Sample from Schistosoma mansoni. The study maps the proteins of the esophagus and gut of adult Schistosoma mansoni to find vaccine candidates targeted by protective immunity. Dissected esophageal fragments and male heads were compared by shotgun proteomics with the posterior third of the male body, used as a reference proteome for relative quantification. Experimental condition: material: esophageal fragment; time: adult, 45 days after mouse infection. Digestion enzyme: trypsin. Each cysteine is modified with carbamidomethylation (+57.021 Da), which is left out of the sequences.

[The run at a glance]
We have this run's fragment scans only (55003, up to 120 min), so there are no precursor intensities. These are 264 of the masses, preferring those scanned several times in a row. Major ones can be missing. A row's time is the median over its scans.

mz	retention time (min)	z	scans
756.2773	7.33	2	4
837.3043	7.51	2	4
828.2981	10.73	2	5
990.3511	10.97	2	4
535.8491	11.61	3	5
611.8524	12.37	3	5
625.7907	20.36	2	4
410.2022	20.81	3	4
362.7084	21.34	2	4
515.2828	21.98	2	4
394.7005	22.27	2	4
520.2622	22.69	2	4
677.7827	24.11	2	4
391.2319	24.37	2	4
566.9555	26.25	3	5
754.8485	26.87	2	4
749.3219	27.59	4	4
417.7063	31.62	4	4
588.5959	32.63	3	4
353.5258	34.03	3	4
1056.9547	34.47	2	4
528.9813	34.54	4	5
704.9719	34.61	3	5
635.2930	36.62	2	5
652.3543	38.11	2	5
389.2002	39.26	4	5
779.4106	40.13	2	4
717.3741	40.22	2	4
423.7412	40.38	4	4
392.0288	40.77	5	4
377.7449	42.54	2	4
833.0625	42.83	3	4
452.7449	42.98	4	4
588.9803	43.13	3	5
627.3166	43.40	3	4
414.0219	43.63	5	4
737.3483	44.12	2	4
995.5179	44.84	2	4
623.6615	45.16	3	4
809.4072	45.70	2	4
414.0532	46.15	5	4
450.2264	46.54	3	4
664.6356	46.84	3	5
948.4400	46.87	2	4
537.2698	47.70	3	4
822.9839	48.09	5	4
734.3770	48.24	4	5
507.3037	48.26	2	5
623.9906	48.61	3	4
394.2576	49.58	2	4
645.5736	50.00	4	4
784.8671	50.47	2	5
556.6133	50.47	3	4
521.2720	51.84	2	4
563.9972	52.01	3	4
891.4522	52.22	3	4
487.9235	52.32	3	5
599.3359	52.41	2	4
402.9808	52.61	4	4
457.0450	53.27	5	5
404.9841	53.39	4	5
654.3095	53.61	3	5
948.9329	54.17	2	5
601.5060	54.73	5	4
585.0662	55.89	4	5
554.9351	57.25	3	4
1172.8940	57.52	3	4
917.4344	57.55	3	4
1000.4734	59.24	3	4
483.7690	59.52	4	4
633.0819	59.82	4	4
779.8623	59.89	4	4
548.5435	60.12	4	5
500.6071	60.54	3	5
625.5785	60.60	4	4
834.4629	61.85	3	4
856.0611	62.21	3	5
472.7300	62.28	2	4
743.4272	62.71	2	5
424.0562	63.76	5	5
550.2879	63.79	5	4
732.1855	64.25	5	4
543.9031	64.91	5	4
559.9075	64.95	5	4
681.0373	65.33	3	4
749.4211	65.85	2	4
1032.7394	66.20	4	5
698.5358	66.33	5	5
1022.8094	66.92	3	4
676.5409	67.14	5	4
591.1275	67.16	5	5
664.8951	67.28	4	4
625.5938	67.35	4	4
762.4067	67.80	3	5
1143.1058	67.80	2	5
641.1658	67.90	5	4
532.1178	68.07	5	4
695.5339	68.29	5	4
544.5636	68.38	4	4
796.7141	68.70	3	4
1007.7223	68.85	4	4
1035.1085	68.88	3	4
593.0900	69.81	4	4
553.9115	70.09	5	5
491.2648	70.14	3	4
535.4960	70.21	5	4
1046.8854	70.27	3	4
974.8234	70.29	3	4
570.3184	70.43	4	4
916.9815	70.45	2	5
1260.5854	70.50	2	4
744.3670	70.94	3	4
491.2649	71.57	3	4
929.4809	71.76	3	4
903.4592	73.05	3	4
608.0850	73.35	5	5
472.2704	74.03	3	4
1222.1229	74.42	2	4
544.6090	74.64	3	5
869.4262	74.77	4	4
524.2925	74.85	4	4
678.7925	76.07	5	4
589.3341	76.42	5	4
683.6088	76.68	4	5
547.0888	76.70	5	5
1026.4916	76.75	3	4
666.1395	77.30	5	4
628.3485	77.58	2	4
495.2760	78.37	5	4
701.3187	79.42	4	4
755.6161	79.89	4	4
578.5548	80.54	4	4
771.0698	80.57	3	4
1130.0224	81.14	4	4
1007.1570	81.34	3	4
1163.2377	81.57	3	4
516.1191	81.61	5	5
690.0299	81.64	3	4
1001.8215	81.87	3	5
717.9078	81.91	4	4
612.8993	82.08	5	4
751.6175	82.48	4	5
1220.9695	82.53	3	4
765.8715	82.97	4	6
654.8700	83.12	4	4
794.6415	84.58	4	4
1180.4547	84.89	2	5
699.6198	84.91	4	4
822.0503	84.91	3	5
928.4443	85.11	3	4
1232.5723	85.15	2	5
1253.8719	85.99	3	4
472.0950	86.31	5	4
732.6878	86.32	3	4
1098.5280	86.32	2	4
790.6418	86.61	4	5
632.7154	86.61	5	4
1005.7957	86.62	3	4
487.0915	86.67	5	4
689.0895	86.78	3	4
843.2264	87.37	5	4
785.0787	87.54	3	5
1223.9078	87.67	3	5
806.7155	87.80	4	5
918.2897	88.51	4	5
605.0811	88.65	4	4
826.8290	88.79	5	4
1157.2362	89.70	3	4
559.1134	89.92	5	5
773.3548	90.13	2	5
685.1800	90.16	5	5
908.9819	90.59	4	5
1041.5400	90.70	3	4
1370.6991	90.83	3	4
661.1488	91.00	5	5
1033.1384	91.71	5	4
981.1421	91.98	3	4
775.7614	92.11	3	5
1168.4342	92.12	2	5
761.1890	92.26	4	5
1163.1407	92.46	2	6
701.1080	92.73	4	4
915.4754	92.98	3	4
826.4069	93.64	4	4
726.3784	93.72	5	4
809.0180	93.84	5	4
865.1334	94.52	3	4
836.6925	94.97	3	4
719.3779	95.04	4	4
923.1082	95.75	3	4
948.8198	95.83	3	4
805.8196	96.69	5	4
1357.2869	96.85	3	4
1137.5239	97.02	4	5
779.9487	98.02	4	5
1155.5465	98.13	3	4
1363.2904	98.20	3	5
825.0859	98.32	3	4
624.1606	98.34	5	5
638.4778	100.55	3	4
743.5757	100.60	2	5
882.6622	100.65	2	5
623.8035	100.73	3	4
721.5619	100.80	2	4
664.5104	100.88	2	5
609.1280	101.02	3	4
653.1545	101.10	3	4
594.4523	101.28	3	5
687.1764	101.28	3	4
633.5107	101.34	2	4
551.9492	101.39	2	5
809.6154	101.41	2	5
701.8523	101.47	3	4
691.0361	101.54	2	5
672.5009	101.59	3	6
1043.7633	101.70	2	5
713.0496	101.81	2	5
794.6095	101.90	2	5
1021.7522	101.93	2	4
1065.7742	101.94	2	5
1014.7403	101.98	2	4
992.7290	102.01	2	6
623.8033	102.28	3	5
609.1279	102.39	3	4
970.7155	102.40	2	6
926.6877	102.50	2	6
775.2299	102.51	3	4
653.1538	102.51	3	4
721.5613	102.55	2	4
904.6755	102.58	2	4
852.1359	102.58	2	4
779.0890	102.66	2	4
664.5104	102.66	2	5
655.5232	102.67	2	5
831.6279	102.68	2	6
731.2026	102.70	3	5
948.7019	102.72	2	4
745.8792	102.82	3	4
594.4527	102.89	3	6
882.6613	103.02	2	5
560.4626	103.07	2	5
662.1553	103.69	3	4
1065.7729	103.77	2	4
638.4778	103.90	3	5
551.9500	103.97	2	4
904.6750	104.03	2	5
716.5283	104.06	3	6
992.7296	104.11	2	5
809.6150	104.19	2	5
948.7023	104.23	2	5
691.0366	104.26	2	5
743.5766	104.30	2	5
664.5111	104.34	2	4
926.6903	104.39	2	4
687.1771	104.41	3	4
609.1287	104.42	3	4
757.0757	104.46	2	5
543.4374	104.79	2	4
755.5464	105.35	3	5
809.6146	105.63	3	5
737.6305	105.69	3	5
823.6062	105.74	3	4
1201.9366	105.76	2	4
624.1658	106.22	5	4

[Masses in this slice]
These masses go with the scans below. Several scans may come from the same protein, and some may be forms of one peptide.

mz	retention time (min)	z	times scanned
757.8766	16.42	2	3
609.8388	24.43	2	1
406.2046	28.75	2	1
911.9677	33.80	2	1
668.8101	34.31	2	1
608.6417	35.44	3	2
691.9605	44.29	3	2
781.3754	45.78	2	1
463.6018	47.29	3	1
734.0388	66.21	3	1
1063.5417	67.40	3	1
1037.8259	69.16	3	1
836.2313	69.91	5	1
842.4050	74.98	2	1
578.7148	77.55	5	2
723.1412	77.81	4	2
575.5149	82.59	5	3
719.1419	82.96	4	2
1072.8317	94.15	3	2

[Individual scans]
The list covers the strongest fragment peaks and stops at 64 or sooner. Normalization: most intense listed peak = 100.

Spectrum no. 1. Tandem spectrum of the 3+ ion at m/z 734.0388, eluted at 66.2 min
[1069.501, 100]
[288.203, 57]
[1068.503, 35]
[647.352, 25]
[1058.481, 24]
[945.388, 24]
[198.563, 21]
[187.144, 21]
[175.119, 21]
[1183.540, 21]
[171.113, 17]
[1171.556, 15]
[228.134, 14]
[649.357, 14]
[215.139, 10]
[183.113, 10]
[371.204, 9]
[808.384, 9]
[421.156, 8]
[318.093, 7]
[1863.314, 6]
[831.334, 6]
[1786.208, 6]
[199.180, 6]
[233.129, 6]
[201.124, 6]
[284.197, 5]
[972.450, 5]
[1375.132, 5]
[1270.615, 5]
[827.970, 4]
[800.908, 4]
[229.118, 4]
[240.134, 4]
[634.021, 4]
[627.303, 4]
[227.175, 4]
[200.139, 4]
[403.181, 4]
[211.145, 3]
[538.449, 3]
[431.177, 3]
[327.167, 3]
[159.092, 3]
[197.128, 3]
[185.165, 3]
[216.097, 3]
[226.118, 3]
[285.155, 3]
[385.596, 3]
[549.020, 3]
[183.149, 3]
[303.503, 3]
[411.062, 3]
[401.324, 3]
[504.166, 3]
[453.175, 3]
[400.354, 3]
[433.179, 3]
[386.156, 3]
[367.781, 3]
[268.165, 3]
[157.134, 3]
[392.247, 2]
Call: LTSDDLLATVLLNDSEEHSK [90%]
From: Putative ubiquitin-protein ligase BRE1 (A0A3Q0KS45)
Interpreted peaks: {"y9": 1058.481, "y8": 945.388, "a2": 187.144, "y10": 1171.556, "b2": 215.139, "y3": 371.204, "y7": 831.334, "y11": 1270.615, "b6-H2O": 627.303, "b2-H2O": 197.128}

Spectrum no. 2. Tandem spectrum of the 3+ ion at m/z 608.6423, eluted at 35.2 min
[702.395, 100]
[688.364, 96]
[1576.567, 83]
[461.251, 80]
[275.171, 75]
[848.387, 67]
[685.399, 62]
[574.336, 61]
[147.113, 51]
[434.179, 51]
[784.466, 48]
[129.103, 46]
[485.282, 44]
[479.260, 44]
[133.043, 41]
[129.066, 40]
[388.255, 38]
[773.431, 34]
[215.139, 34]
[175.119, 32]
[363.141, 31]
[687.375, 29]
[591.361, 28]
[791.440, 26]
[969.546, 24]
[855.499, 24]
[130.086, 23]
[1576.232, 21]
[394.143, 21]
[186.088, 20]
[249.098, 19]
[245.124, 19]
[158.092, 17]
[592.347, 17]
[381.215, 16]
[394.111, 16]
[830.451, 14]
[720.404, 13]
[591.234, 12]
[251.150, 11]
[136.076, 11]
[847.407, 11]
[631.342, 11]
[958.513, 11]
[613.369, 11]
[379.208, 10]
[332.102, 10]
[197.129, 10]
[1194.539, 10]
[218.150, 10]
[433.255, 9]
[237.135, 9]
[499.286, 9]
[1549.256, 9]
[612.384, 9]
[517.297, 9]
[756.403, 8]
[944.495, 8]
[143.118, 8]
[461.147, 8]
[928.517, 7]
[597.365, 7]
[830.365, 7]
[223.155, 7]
Call: EIVHIQAGQCGNQ(deam)IGAK [65%]; or EIVHIQAGQCGN(deam)QIGAK [35%]
From: Tubulin beta chain (A0A3Q0KDZ1)
Interpreted peaks (best match): {"b6-H2O": 702.395, "y7": 688.364, "b4-H2O": 461.251, "y3": 275.171, "y8": 848.387, "b5-H2O": 574.336, "y1": 147.113, "y1-H2O": 129.103, "b4": 479.260, "immonium C(cam)": 133.043, "int(AG)": 129.066, "y4": 388.255, "b7-H2O": 773.431, "a2": 215.139, "b7": 791.440, "y1-NH3": 130.086, "int(GQ)": 186.088, "int(GQ-CO)": 158.092, "b5": 592.347, "b8-H2O": 830.451, "b6": 720.404, "int(HI)": 251.150, "y6": 631.342, "b9-H2O": 958.513, "int(HIQ)": 379.208, "int(CGN)": 332.102, "y2": 218.150, "int(VH)": 237.135, "y5": 517.297, "int(CGNQ(deam))": 461.147, "int(HI-CO)": 223.155}

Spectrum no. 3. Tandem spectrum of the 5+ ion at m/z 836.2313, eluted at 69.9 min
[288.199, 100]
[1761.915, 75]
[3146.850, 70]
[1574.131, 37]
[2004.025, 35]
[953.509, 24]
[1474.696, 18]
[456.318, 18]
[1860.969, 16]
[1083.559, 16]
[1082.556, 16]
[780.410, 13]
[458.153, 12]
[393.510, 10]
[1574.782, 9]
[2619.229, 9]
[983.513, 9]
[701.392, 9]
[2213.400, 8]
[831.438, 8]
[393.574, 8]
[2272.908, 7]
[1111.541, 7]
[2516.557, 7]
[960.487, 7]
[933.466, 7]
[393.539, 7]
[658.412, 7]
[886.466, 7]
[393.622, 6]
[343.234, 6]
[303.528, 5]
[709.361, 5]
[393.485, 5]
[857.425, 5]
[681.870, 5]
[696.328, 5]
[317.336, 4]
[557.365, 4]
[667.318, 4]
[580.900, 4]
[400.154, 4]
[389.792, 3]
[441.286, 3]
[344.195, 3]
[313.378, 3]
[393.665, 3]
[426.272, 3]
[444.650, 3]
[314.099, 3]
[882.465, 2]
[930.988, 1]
Call: TLKLTN(deam)PTYGDLNHLVSATMSGVTTCLRFPGQLNADLR at M+1 [40%]; or TLKLTNPTYGDLN(deam)HLVSATMSGVTTCLRFPGQLNADLR at M+1 [40%]; or TLKLTNPTYGDLNHLVSATMSGVTTCLRFPGQLNADLR at M+2 [10%]
From: a variant or close relative of Tubulin beta chain (A0A3Q0KDZ1)
Interpreted peaks (best match): {"y2": 288.199, "y15": 1761.915, "b4": 456.318, "y16": 1860.969, "y13 2+": 780.410, "y9": 983.513, "y6": 701.392, "y8": 886.466, "b3": 343.234, "b5": 557.365, "b16-H2O 2+": 882.465, "y16 2+": 930.988}

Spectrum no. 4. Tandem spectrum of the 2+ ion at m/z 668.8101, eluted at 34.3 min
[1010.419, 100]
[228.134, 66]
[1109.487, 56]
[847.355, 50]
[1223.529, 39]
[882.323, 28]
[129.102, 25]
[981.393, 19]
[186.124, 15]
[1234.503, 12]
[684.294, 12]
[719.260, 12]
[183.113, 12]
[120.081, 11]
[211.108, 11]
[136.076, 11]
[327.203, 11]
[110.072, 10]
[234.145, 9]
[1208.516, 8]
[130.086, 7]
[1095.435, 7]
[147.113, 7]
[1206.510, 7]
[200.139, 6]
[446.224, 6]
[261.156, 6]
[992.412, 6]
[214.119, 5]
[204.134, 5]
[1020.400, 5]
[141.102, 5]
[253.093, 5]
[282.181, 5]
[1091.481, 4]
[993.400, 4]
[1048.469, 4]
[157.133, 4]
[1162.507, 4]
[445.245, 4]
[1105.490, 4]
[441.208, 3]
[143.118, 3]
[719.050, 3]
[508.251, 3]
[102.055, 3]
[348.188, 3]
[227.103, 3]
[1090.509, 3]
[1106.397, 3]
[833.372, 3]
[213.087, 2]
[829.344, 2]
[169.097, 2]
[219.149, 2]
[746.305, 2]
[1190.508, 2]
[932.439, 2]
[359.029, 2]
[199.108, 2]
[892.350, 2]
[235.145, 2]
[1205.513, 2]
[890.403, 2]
Call: INVYYNEASGGK plus a sodium ion in place of a proton (+21.982 Da), site not determined [90%]
From: Tubulin beta chain (A0A3Q0KDZ1)
Interpreted peaks: {"y9": 1010.419, "b2": 228.134, "y10": 1109.487, "y8": 847.355, "y11": 1223.529, "y1-H2O": 129.102, "y2-H2O": 186.124, "y7": 684.294, "b2-NH3": 211.108, "immonium Y": 136.076, "b3": 327.203, "y1-NH3": 130.086, "y1": 147.113, "y11-NH3": 1206.510, "a2": 200.139, "y3": 261.156, "y9-H2O": 992.412, "int(NV)": 214.119, "y2": 204.134, "y10-H2O": 1091.481, "y9-NH3": 993.400, "a11": 1162.507, "y4": 348.188, "y8-H2O": 829.344, "b11": 1190.508, "y11-H2O": 1205.513}

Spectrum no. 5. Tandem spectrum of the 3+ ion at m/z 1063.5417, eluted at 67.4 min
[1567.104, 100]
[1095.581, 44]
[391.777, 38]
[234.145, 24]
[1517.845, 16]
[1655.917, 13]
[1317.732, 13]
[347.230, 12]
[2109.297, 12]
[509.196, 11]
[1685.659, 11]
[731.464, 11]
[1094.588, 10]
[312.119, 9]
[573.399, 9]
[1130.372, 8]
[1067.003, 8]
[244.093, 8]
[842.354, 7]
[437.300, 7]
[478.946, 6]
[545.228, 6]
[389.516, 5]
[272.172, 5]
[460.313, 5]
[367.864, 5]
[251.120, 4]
Call: EAENTDSLQGFQLTHSLGGGTGSGLGTLLISK [90%]
From: a variant or close relative of Tubulin beta chain (A0A3Q0KDZ1)
Interpreted peaks: {"y2": 234.145, "y17": 1517.845, "y15": 1317.732, "y3": 347.230, "y7": 731.464, "b3-H2O": 312.119, "y5": 573.399, "b8-H2O": 842.354, "b5": 545.228, "y4": 460.313}

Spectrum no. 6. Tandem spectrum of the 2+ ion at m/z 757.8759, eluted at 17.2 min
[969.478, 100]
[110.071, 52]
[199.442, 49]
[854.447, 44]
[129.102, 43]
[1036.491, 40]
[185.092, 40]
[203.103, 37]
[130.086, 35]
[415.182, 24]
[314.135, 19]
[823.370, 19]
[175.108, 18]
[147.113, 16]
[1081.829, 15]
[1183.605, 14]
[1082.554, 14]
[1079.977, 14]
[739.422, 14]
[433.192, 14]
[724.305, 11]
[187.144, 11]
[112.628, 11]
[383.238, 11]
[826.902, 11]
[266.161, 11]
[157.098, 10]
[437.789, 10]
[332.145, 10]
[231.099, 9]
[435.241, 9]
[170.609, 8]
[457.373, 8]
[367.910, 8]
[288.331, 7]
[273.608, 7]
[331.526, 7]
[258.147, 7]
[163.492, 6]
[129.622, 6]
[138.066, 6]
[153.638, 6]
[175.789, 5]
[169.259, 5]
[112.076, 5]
Call: TTERNKTSSSEFK [55%]
From: E3 ubiquitin-protein ligase (A0A3Q0KSY1), if the peptide is right
Interpreted peaks: {"y1-H2O": 129.102, "b2-H2O": 185.092, "b2": 203.103, "y1-NH3": 130.086, "b3-H2O": 314.135, "a2": 175.108, "y1": 147.113, "y10": 1183.605, "b3": 332.145}

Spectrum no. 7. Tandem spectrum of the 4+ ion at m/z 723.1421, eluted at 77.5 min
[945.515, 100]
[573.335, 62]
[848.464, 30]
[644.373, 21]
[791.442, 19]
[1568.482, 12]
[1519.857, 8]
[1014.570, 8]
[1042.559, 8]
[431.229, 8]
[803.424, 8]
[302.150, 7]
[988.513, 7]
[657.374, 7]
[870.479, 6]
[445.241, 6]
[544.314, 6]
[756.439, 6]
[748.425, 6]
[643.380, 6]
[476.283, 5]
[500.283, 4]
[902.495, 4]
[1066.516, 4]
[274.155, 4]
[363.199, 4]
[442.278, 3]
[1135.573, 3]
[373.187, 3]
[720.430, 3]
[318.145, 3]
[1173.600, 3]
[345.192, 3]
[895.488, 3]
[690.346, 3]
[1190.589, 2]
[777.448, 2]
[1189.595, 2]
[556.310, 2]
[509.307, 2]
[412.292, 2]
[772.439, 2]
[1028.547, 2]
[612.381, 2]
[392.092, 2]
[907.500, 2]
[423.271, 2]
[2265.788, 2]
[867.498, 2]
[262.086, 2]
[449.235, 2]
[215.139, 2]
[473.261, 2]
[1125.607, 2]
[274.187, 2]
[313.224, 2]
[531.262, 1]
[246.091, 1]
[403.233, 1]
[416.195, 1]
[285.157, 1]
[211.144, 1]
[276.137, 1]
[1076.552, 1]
Call: KLAVNM(ox)VPFPRLHFFMPGFAPLTSR [95%]
From: Tubulin beta chain (A0A3Q0KDZ1)
Interpreted peaks: {"y9": 945.515, "y5": 573.335, "y8": 848.464, "y6": 644.373, "y7": 791.442, "b13": 1519.857, "int(PGF)": 302.150, "int(PFPRLH)": 748.425, "y4": 476.283, "y3": 363.199, "int(PGFA)": 373.187, "y20-H2O 2+": 1173.600, "y3-H2O": 345.192, "b14 3+": 556.310, "b5-NH3": 509.307, "b4": 412.292, "b7": 772.439, "b15 2+": 907.500, "int(NM(ox))": 262.086, "int(LT)": 215.139, "y9 2+": 473.261, "b3": 313.224, "int(AVN)": 285.157, "int(PL)": 211.144, "int(GFA)": 276.137, "y10": 1076.552}

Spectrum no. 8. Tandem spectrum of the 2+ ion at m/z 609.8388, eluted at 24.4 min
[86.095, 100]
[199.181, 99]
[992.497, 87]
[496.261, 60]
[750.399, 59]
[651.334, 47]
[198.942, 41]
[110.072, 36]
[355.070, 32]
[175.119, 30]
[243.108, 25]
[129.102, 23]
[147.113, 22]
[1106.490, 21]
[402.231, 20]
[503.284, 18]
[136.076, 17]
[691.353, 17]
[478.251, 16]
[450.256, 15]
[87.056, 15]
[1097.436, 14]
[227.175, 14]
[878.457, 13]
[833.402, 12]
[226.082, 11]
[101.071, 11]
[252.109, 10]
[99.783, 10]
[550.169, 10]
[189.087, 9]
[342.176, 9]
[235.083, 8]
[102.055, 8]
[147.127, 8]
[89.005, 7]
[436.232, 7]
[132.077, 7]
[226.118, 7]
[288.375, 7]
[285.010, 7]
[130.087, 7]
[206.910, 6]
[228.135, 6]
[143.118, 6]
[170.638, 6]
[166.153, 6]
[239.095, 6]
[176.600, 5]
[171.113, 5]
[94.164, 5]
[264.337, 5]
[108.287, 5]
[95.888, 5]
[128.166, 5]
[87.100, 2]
Call: LINQVNSTTTK [99%]
From: Putative ubiquitin-protein ligase BRE1 (A0A3Q0KS45)
Interpreted peaks: {"immonium L/I": 86.095, "a2": 199.181, "y9": 992.497, "y7": 750.399, "y6": 651.334, "int(NQ)": 243.108, "y1-H2O": 129.102, "y1": 147.113, "y4": 450.256, "immonium N": 87.056, "b2": 227.175, "y8": 878.457, "immonium Q": 101.071, "int(ST)": 189.087, "int(NQV)": 342.176, "y1-NH3": 130.087, "int(IN)": 228.135}

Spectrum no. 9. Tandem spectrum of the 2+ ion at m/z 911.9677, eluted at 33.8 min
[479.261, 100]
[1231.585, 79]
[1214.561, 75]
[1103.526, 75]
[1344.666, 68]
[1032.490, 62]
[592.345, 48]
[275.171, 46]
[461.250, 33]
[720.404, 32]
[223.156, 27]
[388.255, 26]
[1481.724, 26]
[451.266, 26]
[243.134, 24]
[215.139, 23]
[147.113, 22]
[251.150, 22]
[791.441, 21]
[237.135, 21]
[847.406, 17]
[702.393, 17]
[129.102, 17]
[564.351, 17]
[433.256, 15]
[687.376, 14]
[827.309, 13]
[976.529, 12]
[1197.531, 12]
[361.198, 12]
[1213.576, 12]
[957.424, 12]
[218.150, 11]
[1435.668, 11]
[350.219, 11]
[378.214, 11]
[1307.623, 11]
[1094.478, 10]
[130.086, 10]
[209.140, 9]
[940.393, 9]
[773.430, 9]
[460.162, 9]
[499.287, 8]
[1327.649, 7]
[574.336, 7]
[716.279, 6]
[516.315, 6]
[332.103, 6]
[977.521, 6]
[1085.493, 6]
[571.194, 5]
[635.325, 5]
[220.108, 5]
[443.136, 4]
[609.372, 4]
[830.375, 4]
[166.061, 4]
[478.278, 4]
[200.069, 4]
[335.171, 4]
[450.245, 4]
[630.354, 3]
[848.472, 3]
Call: EIVHIQAGQCGNQIGAK [99%]
From: Tubulin beta chain (A0A3Q0KDZ1)
Interpreted peaks: {"b4": 479.261, "y12": 1231.585, "y12-NH3": 1214.561, "y11": 1103.526, "y13": 1344.666, "y10": 1032.490, "b5": 592.345, "y3": 275.171, "b4-H2O": 461.250, "b6": 720.404, "int(HI-CO)": 223.156, "y4": 388.255, "y14": 1481.724, "a4": 451.266, "b2": 243.134, "a2": 215.139, "y1": 147.113, "int(HI)": 251.150, "b7": 791.441, "int(VH)": 237.135, "y8": 847.406, "b6-H2O": 702.393, "y1-H2O": 129.102, "a5": 564.351, "y7": 687.376, "b9": 976.529, "y2": 218.150, "b13": 1435.668, "int(IVH)": 350.219, "b12": 1307.623, "y1-NH3": 130.086, "int(VH-CO)": 209.140, "b7-H2O": 773.430, "int(QCGN)": 460.162, "y5-NH3": 499.287, "y13-NH3": 1327.649, "b5-H2O": 574.336, "y5": 516.315, "int(CGN)": 332.103, "y8-NH3": 830.375, "int(VHIQ)": 478.278, "int(HIQA)": 450.245, "y6": 630.354}

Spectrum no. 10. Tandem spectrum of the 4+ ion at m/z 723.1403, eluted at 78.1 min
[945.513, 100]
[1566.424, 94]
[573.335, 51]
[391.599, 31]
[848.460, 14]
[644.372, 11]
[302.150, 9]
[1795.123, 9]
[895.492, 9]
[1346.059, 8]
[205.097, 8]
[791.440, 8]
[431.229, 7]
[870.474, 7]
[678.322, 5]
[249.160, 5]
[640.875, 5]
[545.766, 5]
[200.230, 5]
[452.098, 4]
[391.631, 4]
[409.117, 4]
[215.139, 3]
Call: KLAVNM(ox)VPFPRLHFFMPGFAPLTSR [35%]; or KLAVNMVPFPRLHFFM(ox)PGFAPLTSR [25%]
From: Tubulin beta chain (A0A3Q0KDZ1), if the peptide is right
Interpreted peaks (best match): {"y9": 945.513, "y5": 573.335, "y8": 848.460, "y6": 644.372, "int(PGF)": 302.150, "int(GF)": 205.097, "y7": 791.440, "int(LT)": 215.139}

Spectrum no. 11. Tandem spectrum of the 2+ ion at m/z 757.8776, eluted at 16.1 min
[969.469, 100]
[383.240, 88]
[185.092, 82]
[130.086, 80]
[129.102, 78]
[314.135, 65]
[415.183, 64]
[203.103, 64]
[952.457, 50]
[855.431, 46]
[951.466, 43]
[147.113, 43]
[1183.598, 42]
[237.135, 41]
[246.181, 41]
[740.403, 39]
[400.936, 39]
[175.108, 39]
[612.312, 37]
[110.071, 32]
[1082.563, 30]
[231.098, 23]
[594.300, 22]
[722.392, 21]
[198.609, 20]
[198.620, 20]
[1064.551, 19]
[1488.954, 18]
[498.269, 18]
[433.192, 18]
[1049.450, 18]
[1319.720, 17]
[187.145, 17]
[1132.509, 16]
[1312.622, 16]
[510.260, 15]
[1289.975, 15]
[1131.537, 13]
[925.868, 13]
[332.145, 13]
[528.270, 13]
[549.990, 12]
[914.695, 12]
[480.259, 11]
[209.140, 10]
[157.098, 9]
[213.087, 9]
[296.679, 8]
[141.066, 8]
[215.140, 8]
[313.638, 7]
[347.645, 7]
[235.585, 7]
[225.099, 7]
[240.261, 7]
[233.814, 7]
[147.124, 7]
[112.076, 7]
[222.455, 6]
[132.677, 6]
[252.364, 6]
Call: TTERNKTSSSEFK [45%]
From: E3 ubiquitin-protein ligase (A0A3Q0KSY1), if the peptide is right
Interpreted peaks: {"b2-H2O": 185.092, "y1-NH3": 130.086, "y1-H2O": 129.102, "b3-H2O": 314.135, "b2": 203.103, "y1": 147.113, "y10": 1183.598, "a2": 175.108, "y4": 510.260, "b3": 332.145}

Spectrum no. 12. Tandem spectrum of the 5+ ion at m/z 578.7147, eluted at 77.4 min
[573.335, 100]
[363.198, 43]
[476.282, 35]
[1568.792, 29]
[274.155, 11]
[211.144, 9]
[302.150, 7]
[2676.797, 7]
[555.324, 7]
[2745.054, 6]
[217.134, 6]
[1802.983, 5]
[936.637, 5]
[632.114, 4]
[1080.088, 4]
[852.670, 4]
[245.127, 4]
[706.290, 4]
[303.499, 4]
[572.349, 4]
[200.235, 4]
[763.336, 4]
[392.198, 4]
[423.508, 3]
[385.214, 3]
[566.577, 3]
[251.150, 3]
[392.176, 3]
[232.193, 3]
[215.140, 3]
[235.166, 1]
Call: KLAVNMVPFPRLHFFM(ox)PGFAPLTSR [35%]; or KLAVNM(ox)VPFPRLHFFMPGFAPLTSR [25%]
From: Tubulin beta chain (A0A3Q0KDZ1), if the peptide is right
Interpreted peaks (best match): {"y5": 573.335, "y3": 363.198, "y4": 476.282, "int(PL)": 211.144, "int(PGF)": 302.150, "y5-H2O": 555.324, "y2-NH3": 245.127, "int(LH)": 251.150, "int(LT)": 215.140}

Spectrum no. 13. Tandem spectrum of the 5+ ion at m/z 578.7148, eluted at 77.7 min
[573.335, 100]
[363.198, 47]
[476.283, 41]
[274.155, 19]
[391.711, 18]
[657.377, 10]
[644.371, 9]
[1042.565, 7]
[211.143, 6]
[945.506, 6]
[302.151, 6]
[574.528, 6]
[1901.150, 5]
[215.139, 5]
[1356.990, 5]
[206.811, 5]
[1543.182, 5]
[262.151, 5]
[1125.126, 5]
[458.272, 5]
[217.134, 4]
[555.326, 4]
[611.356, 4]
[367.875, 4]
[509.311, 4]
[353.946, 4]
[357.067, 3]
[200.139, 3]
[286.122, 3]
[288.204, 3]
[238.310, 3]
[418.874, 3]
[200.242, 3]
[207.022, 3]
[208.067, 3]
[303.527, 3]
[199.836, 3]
The same neutral mass as scan 7, at another charge and at about the same time. A modification may sit on another residue here, which would move the fragments between the two sites. Recurring here: scan 7's y3, y4, y5, y6 and y9.
Call: KLAVNMVPFPRLHFFM(ox)PGFAPLTSR [90%]
From: Tubulin beta chain (A0A3Q0KDZ1)
Interpreted peaks: {"y5": 573.335, "y3": 363.198, "y4": 476.283, "b6": 657.377, "y6": 644.371, "int(PL)": 211.143, "y9": 945.506, "int(PGF)": 302.151, "int(LT)": 215.139, "y2": 262.151, "y4-H2O": 458.272, "y5-H2O": 555.326, "b5-NH3": 509.311}

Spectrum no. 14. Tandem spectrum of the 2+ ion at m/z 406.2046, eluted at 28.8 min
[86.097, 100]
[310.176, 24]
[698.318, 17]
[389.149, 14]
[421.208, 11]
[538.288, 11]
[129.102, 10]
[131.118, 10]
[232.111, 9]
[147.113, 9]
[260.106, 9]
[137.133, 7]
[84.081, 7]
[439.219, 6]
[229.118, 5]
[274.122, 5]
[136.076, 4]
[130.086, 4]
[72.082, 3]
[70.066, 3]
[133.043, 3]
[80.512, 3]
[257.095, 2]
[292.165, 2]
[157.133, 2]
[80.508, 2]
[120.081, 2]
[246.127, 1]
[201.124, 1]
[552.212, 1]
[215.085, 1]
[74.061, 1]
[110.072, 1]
Call: MAADYIK [90%]
From: Purine nucleoside phosphorylase (A0A5K4EWZ0)
Interpreted peaks: {"immonium L/I": 86.097, "b4": 389.149, "y4": 538.288, "y1-H2O": 129.102, "y1": 147.113, "immonium K-NH3": 84.081, "b3": 274.122, "immonium Y": 136.076, "y1-NH3": 130.086, "a3": 246.127, "b5": 552.212}

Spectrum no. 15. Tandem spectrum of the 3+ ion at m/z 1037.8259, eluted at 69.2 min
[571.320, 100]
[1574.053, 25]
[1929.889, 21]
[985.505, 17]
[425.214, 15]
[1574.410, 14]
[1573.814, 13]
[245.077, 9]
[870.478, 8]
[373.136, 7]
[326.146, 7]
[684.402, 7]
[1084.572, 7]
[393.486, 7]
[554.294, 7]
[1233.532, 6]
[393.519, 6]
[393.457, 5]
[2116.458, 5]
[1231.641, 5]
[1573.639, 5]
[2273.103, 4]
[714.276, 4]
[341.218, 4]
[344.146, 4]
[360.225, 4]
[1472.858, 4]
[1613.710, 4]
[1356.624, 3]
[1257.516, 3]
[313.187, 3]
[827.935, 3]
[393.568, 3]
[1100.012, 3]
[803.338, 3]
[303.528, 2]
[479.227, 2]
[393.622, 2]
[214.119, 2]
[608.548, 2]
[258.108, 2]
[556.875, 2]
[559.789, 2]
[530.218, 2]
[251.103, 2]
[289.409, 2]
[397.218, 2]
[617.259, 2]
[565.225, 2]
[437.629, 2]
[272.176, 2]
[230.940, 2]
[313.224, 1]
Call: EVDEQMLNVQN(deam)KNSSYFVDWIPNNVK [30%]; or EVDEQMLN(deam)VQNKNSSYFVDWIPNNVK [25%]; or EVDEQMLNVQNKN(deam)SSYFVDWIPNNVK [20%]; or EVDEQMLNVQ(deam)NKNSSYFVDWIPNNVK [5%]
From: Tubulin beta chain (A0A3Q0KDZ1)
Interpreted peaks (best match): {"y5": 571.320, "y8": 985.505, "int(PNNV)": 425.214, "int(DE)": 245.077, "y7": 870.478, "int(DEQ)": 373.136, "int(PNN)": 326.146, "y6": 684.402, "y9": 1084.572, "y5-NH3": 554.294, "y10": 1231.641, "b6-H2O": 714.276, "b3": 344.146, "y3": 360.225, "b14-NH3": 1613.710, "int(NV)": 214.119, "int(EQ)": 258.108, "int(SY)": 251.103}

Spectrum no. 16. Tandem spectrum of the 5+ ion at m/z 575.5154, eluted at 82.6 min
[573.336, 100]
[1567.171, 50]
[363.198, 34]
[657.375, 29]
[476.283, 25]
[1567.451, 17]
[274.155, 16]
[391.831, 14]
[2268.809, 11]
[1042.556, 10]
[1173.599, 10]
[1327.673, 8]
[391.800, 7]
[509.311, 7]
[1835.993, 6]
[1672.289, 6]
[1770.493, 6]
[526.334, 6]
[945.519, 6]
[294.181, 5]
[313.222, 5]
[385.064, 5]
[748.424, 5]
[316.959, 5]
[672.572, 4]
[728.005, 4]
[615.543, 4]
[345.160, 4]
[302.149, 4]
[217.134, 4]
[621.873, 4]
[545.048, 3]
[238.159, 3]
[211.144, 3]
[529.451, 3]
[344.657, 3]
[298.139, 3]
Against scan 13, this peptide measures about 16.00 Da lighter. The peaks in common include that scan's b6, y3, y4, y5 and y9.
Call: KLAVNMVPFPRLHFFMPGFAPLTSR [90%]
From: Tubulin beta chain (A0A3Q0KDZ1)
Interpreted peaks: {"y5": 573.336, "y3": 363.198, "b6": 657.375, "y4": 476.283, "b5-NH3": 509.311, "b5": 526.334, "y9": 945.519, "b3": 313.222, "int(PFPRLH)": 748.424, "int(VNM)": 345.160, "int(PGF)": 302.149, "int(PL)": 211.144}

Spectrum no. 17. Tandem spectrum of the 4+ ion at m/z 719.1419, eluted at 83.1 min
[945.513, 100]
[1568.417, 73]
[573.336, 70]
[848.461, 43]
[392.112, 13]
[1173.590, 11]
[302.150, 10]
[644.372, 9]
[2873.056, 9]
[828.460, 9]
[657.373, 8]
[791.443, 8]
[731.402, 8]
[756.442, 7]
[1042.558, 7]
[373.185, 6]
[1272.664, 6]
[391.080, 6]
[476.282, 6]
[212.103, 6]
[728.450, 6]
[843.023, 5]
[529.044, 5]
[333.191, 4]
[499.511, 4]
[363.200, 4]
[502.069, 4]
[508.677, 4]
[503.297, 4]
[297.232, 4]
The same neutral mass as scan 16, at another charge. Shared peaks include scan 16's b6, y3, y4, y5 and y9.
Call: KLAVNMVPFPRLHFFMPGFAPLTSR [90%]
From: Tubulin beta chain (A0A3Q0KDZ1)
Interpreted peaks: {"y9": 945.513, "y5": 573.336, "y8": 848.461, "int(PGF)": 302.150, "y6": 644.372, "b6": 657.373, "y7": 791.443, "b7": 756.442, "int(PGFA)": 373.185, "y22-NH3 2+": 1272.664, "y4": 476.282, "a7": 728.450, "y3": 363.200}

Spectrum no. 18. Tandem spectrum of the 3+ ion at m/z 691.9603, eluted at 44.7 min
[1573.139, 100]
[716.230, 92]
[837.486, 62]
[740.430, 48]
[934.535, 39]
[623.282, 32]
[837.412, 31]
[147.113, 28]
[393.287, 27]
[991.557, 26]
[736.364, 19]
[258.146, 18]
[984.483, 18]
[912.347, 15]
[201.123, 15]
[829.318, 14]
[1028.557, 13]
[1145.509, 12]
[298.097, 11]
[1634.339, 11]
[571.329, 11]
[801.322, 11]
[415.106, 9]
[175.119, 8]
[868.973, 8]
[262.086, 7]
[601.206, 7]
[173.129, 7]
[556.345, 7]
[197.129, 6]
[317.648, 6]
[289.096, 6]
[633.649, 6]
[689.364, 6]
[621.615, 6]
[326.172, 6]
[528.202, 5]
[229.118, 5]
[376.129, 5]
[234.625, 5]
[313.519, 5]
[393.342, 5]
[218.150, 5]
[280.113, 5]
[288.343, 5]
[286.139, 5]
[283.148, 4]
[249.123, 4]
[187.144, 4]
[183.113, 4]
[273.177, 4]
Call: HCSTDDITCFTLCQSTK [99%]
From: alpha-1,6-mannosyl-glycoprotein 6-beta-N-acetylglucosaminyltransferase (A0A3Q0KJT2)
Interpreted peaks: {"b6": 716.230, "y5": 623.282, "y7": 837.412, "y1": 147.113, "y6": 736.364, "y8": 984.483, "b8-H2O": 912.347, "b7": 829.318, "b2": 298.097, "a7": 801.322, "b5": 601.206, "int(CQS)": 376.129}
Likely interfering peptide: LDYGPPPSPVNVK/2 at m/z 691.87, with b2 229.118, y5 556.345, y7 740.430, y8 837.486, y9 934.535, y10 991.557

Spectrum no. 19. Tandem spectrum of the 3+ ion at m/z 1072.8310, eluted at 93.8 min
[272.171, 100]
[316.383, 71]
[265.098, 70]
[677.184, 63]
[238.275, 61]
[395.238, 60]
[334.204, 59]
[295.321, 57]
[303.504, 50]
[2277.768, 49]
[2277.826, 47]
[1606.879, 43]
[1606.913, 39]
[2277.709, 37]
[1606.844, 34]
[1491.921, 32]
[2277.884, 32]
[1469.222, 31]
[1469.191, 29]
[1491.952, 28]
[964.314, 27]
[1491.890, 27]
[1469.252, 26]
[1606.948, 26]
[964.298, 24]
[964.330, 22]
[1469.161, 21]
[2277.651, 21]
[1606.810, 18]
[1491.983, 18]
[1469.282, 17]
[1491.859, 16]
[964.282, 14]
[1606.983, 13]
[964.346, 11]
Call: no confident match

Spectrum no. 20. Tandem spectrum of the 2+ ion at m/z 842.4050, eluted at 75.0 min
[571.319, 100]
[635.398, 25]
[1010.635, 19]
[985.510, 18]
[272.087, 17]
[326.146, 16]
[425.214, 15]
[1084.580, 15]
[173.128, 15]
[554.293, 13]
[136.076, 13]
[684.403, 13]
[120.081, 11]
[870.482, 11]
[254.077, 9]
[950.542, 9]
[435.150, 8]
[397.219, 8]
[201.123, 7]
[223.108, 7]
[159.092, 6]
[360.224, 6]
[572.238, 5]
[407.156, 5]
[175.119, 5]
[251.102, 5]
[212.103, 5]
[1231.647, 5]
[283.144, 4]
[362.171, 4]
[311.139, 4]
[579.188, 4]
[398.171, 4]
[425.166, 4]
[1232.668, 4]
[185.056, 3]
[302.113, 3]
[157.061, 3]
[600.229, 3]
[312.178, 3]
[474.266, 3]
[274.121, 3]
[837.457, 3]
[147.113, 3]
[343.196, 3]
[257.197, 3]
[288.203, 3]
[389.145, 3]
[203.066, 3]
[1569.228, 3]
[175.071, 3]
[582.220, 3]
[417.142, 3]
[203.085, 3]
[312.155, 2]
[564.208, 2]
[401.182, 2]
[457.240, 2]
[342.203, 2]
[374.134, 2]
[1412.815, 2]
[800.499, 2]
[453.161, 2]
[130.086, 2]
Call: N(deam)SSYFVDWIPNNVK [99%]
From: Tubulin beta chain (A0A3Q0KDZ1)
Interpreted peaks: {"y5": 571.319, "y8": 985.510, "b3-H2O": 272.087, "int(PNN)": 326.146, "int(PNNV)": 425.214, "y9": 1084.580, "y5-NH3": 554.293, "immonium Y": 136.076, "y6": 684.403, "immonium F": 120.081, "y7": 870.482, "b4-H2O": 435.150, "int(SY-CO)": 223.108, "immonium W": 159.092, "y3": 360.224, "a5": 572.238, "int(SY)": 251.102, "int(PN)": 212.103, "y10": 1231.647, "int(YF-CO)": 283.144, "int(FVD)": 362.171, "int(YF)": 311.139, "int(SYF)": 398.171, "a4": 425.166, "b2-H2O": 185.056, "int(DW)": 302.113, "b5": 600.229, "y4": 474.266, "int(DW-CO)": 274.121, "y1": 147.113, "y3-NH3": 343.196, "b2": 203.066, "a2": 175.071, "b5-H2O": 582.220, "int(VDW)": 401.182, "y4-NH3": 457.240, "b4": 453.161, "y1-NH3": 130.086}

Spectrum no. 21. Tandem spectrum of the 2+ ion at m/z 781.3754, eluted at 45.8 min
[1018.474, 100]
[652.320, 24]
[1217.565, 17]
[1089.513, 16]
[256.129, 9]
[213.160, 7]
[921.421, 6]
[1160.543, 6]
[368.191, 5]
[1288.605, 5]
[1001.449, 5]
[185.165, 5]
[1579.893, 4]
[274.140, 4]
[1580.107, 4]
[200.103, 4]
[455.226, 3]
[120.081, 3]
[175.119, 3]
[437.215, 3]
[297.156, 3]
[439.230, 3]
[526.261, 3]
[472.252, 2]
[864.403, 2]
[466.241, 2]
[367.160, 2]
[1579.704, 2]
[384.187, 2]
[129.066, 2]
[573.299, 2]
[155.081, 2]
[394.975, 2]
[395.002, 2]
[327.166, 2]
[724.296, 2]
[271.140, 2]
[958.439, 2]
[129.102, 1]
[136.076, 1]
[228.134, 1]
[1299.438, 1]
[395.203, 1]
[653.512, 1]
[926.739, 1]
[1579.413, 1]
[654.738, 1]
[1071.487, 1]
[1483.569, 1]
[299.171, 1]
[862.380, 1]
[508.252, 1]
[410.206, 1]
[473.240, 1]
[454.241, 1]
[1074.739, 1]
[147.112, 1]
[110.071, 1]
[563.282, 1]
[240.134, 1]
Call: SSVAGAAPGPDWAYGR [99%]
From: Amine oxidase (A0A3Q0KSH7)
Interpreted peaks: {"y9": 1018.474, "y5": 652.320, "y12": 1217.565, "y10": 1089.513, "b3-H2O": 256.129, "y8": 921.421, "y11": 1160.543, "y13": 1288.605, "y9-NH3": 1001.449, "b3": 274.140, "int(AGA)": 200.103, "b6-H2O": 455.226, "y1": 175.119, "int(GAAP)": 297.156, "b7-H2O": 526.261, "y7": 864.403, "y4": 466.241, "int(PGPD)": 367.160, "b5-H2O": 384.187, "int(AG)": 129.066, "int(PG)": 155.081, "b4-H2O": 327.166, "int(AGAA)": 271.140, "immonium Y": 136.076, "int(VAG)": 228.134, "y3": 395.203, "int(VAGA)": 299.171, "b6": 473.240, "int(AAP)": 240.134}

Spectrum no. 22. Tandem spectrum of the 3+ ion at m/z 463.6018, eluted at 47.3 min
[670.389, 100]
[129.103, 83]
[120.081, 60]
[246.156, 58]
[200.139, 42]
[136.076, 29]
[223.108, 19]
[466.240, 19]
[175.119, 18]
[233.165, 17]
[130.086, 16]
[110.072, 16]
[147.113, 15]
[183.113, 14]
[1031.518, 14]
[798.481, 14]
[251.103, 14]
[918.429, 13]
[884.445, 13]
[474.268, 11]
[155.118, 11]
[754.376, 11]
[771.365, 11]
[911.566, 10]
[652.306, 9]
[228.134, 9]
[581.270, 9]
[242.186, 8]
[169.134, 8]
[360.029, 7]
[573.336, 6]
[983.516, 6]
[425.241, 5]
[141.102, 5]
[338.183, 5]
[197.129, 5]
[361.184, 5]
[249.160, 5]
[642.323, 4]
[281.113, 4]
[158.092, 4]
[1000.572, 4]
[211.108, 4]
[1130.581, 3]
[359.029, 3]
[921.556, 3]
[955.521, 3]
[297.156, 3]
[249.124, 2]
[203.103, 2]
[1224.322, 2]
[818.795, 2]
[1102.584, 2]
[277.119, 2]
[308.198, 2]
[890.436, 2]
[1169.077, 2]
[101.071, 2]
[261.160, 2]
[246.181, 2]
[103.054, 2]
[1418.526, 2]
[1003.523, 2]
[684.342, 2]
Call: NLSYLKPVLDAR [99%]
From: Prostamide/prostaglandin F synthase (A0A5K4EYR3)
Interpreted peaks: {"y6": 670.389, "y2": 246.156, "a2": 200.139, "immonium Y": 136.076, "y1": 175.119, "y7": 798.481, "y4": 474.268, "y8": 911.566, "b2": 228.134, "y5": 573.336, "int(PVLD)": 425.241, "y3": 361.184, "y1-NH3": 158.092, "b2-NH3": 211.108, "b3-H2O": 297.156}

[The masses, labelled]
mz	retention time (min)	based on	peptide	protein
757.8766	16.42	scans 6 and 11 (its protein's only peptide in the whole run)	TTERNKTSSSEFK (uncertain)	E3 ubiquitin-protein ligase (A0A3Q0KSY1), if the peptide is right (rests on one peptide)
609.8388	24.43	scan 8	LINQVNSTTTK	Putative ubiquitin-protein ligase BRE1 (A0A3Q0KS45)
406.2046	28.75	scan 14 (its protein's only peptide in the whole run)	MAADYIK	Purine nucleoside phosphorylase (A0A5K4EWZ0) (rests on one peptide)
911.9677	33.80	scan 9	EIVHIQAGQCGNQIGAK	Tubulin beta chain (A0A3Q0KDZ1)
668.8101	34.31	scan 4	INVYYNEASGGK and a sodium ion in place of a proton (+21.982 Da), position not fixed by the fragments	Tubulin beta chain (A0A3Q0KDZ1)
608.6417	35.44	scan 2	EIVHIQAGQCGNQ(deam)IGAK (site uncertain)	Tubulin beta chain (A0A3Q0KDZ1)
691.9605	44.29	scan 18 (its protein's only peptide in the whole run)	HCSTDDITCFTLCQSTK	alpha-1,6-mannosyl-glycoprotein 6-beta-N-acetylglucosaminyltransferase (A0A3Q0KJT2) (rests on one peptide)
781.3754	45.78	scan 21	SSVAGAAPGPDWAYGR	Amine oxidase (A0A3Q0KSH7)
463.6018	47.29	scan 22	NLSYLKPVLDAR	Prostamide/prostaglandin F synthase (A0A5K4EYR3)
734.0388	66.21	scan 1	LTSDDLLATVLLNDSEEHSK	Putative ubiquitin-protein ligase BRE1 (A0A3Q0KS45)
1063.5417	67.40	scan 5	EAENTDSLQGFQLTHSLGGGTGSGLGTLLISK	a variant or close relative of Tubulin beta chain (A0A3Q0KDZ1)
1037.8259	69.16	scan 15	EVDEQMLNVQN(deam)KNSSYFVDWIPNNVK (uncertain)	Tubulin beta chain (A0A3Q0KDZ1)
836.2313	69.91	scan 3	TLKLTN(deam)PTYGDLNHLVSATMSGVTTCLRFPGQLNADLR at M+1 (uncertain)	a variant or close relative of Tubulin beta chain (A0A3Q0KDZ1)
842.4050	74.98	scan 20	N(deam)SSYFVDWIPNNVK	Tubulin beta chain (A0A3Q0KDZ1)
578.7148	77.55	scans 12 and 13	KLAVNMVPFPRLHFFM(ox)PGFAPLTSR	Tubulin beta chain (A0A3Q0KDZ1)
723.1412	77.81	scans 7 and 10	KLAVNM(ox)VPFPRLHFFMPGFAPLTSR	Tubulin beta chain (A0A3Q0KDZ1)
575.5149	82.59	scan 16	KLAVNMVPFPRLHFFMPGFAPLTSR	Tubulin beta chain (A0A3Q0KDZ1)
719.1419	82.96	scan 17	KLAVNMVPFPRLHFFMPGFAPLTSR	Tubulin beta chain (A0A3Q0KDZ1)
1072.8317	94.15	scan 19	unknown	-

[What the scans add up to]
- Scans 1 and 8: 2 peptides of Putative ubiquitin-protein ligase BRE1 (A0A3Q0KS45). These scans cover residues 180-199 and 842-852 of its 1060 residues.
- Scans 2, 3, 4, 5, 7, 9, 13, 15, 16, 17 and 20: 7 peptides of Tubulin beta chain (A0A3Q0KDZ1) or of its close relatives. Scans 10 and 12 may belong here too.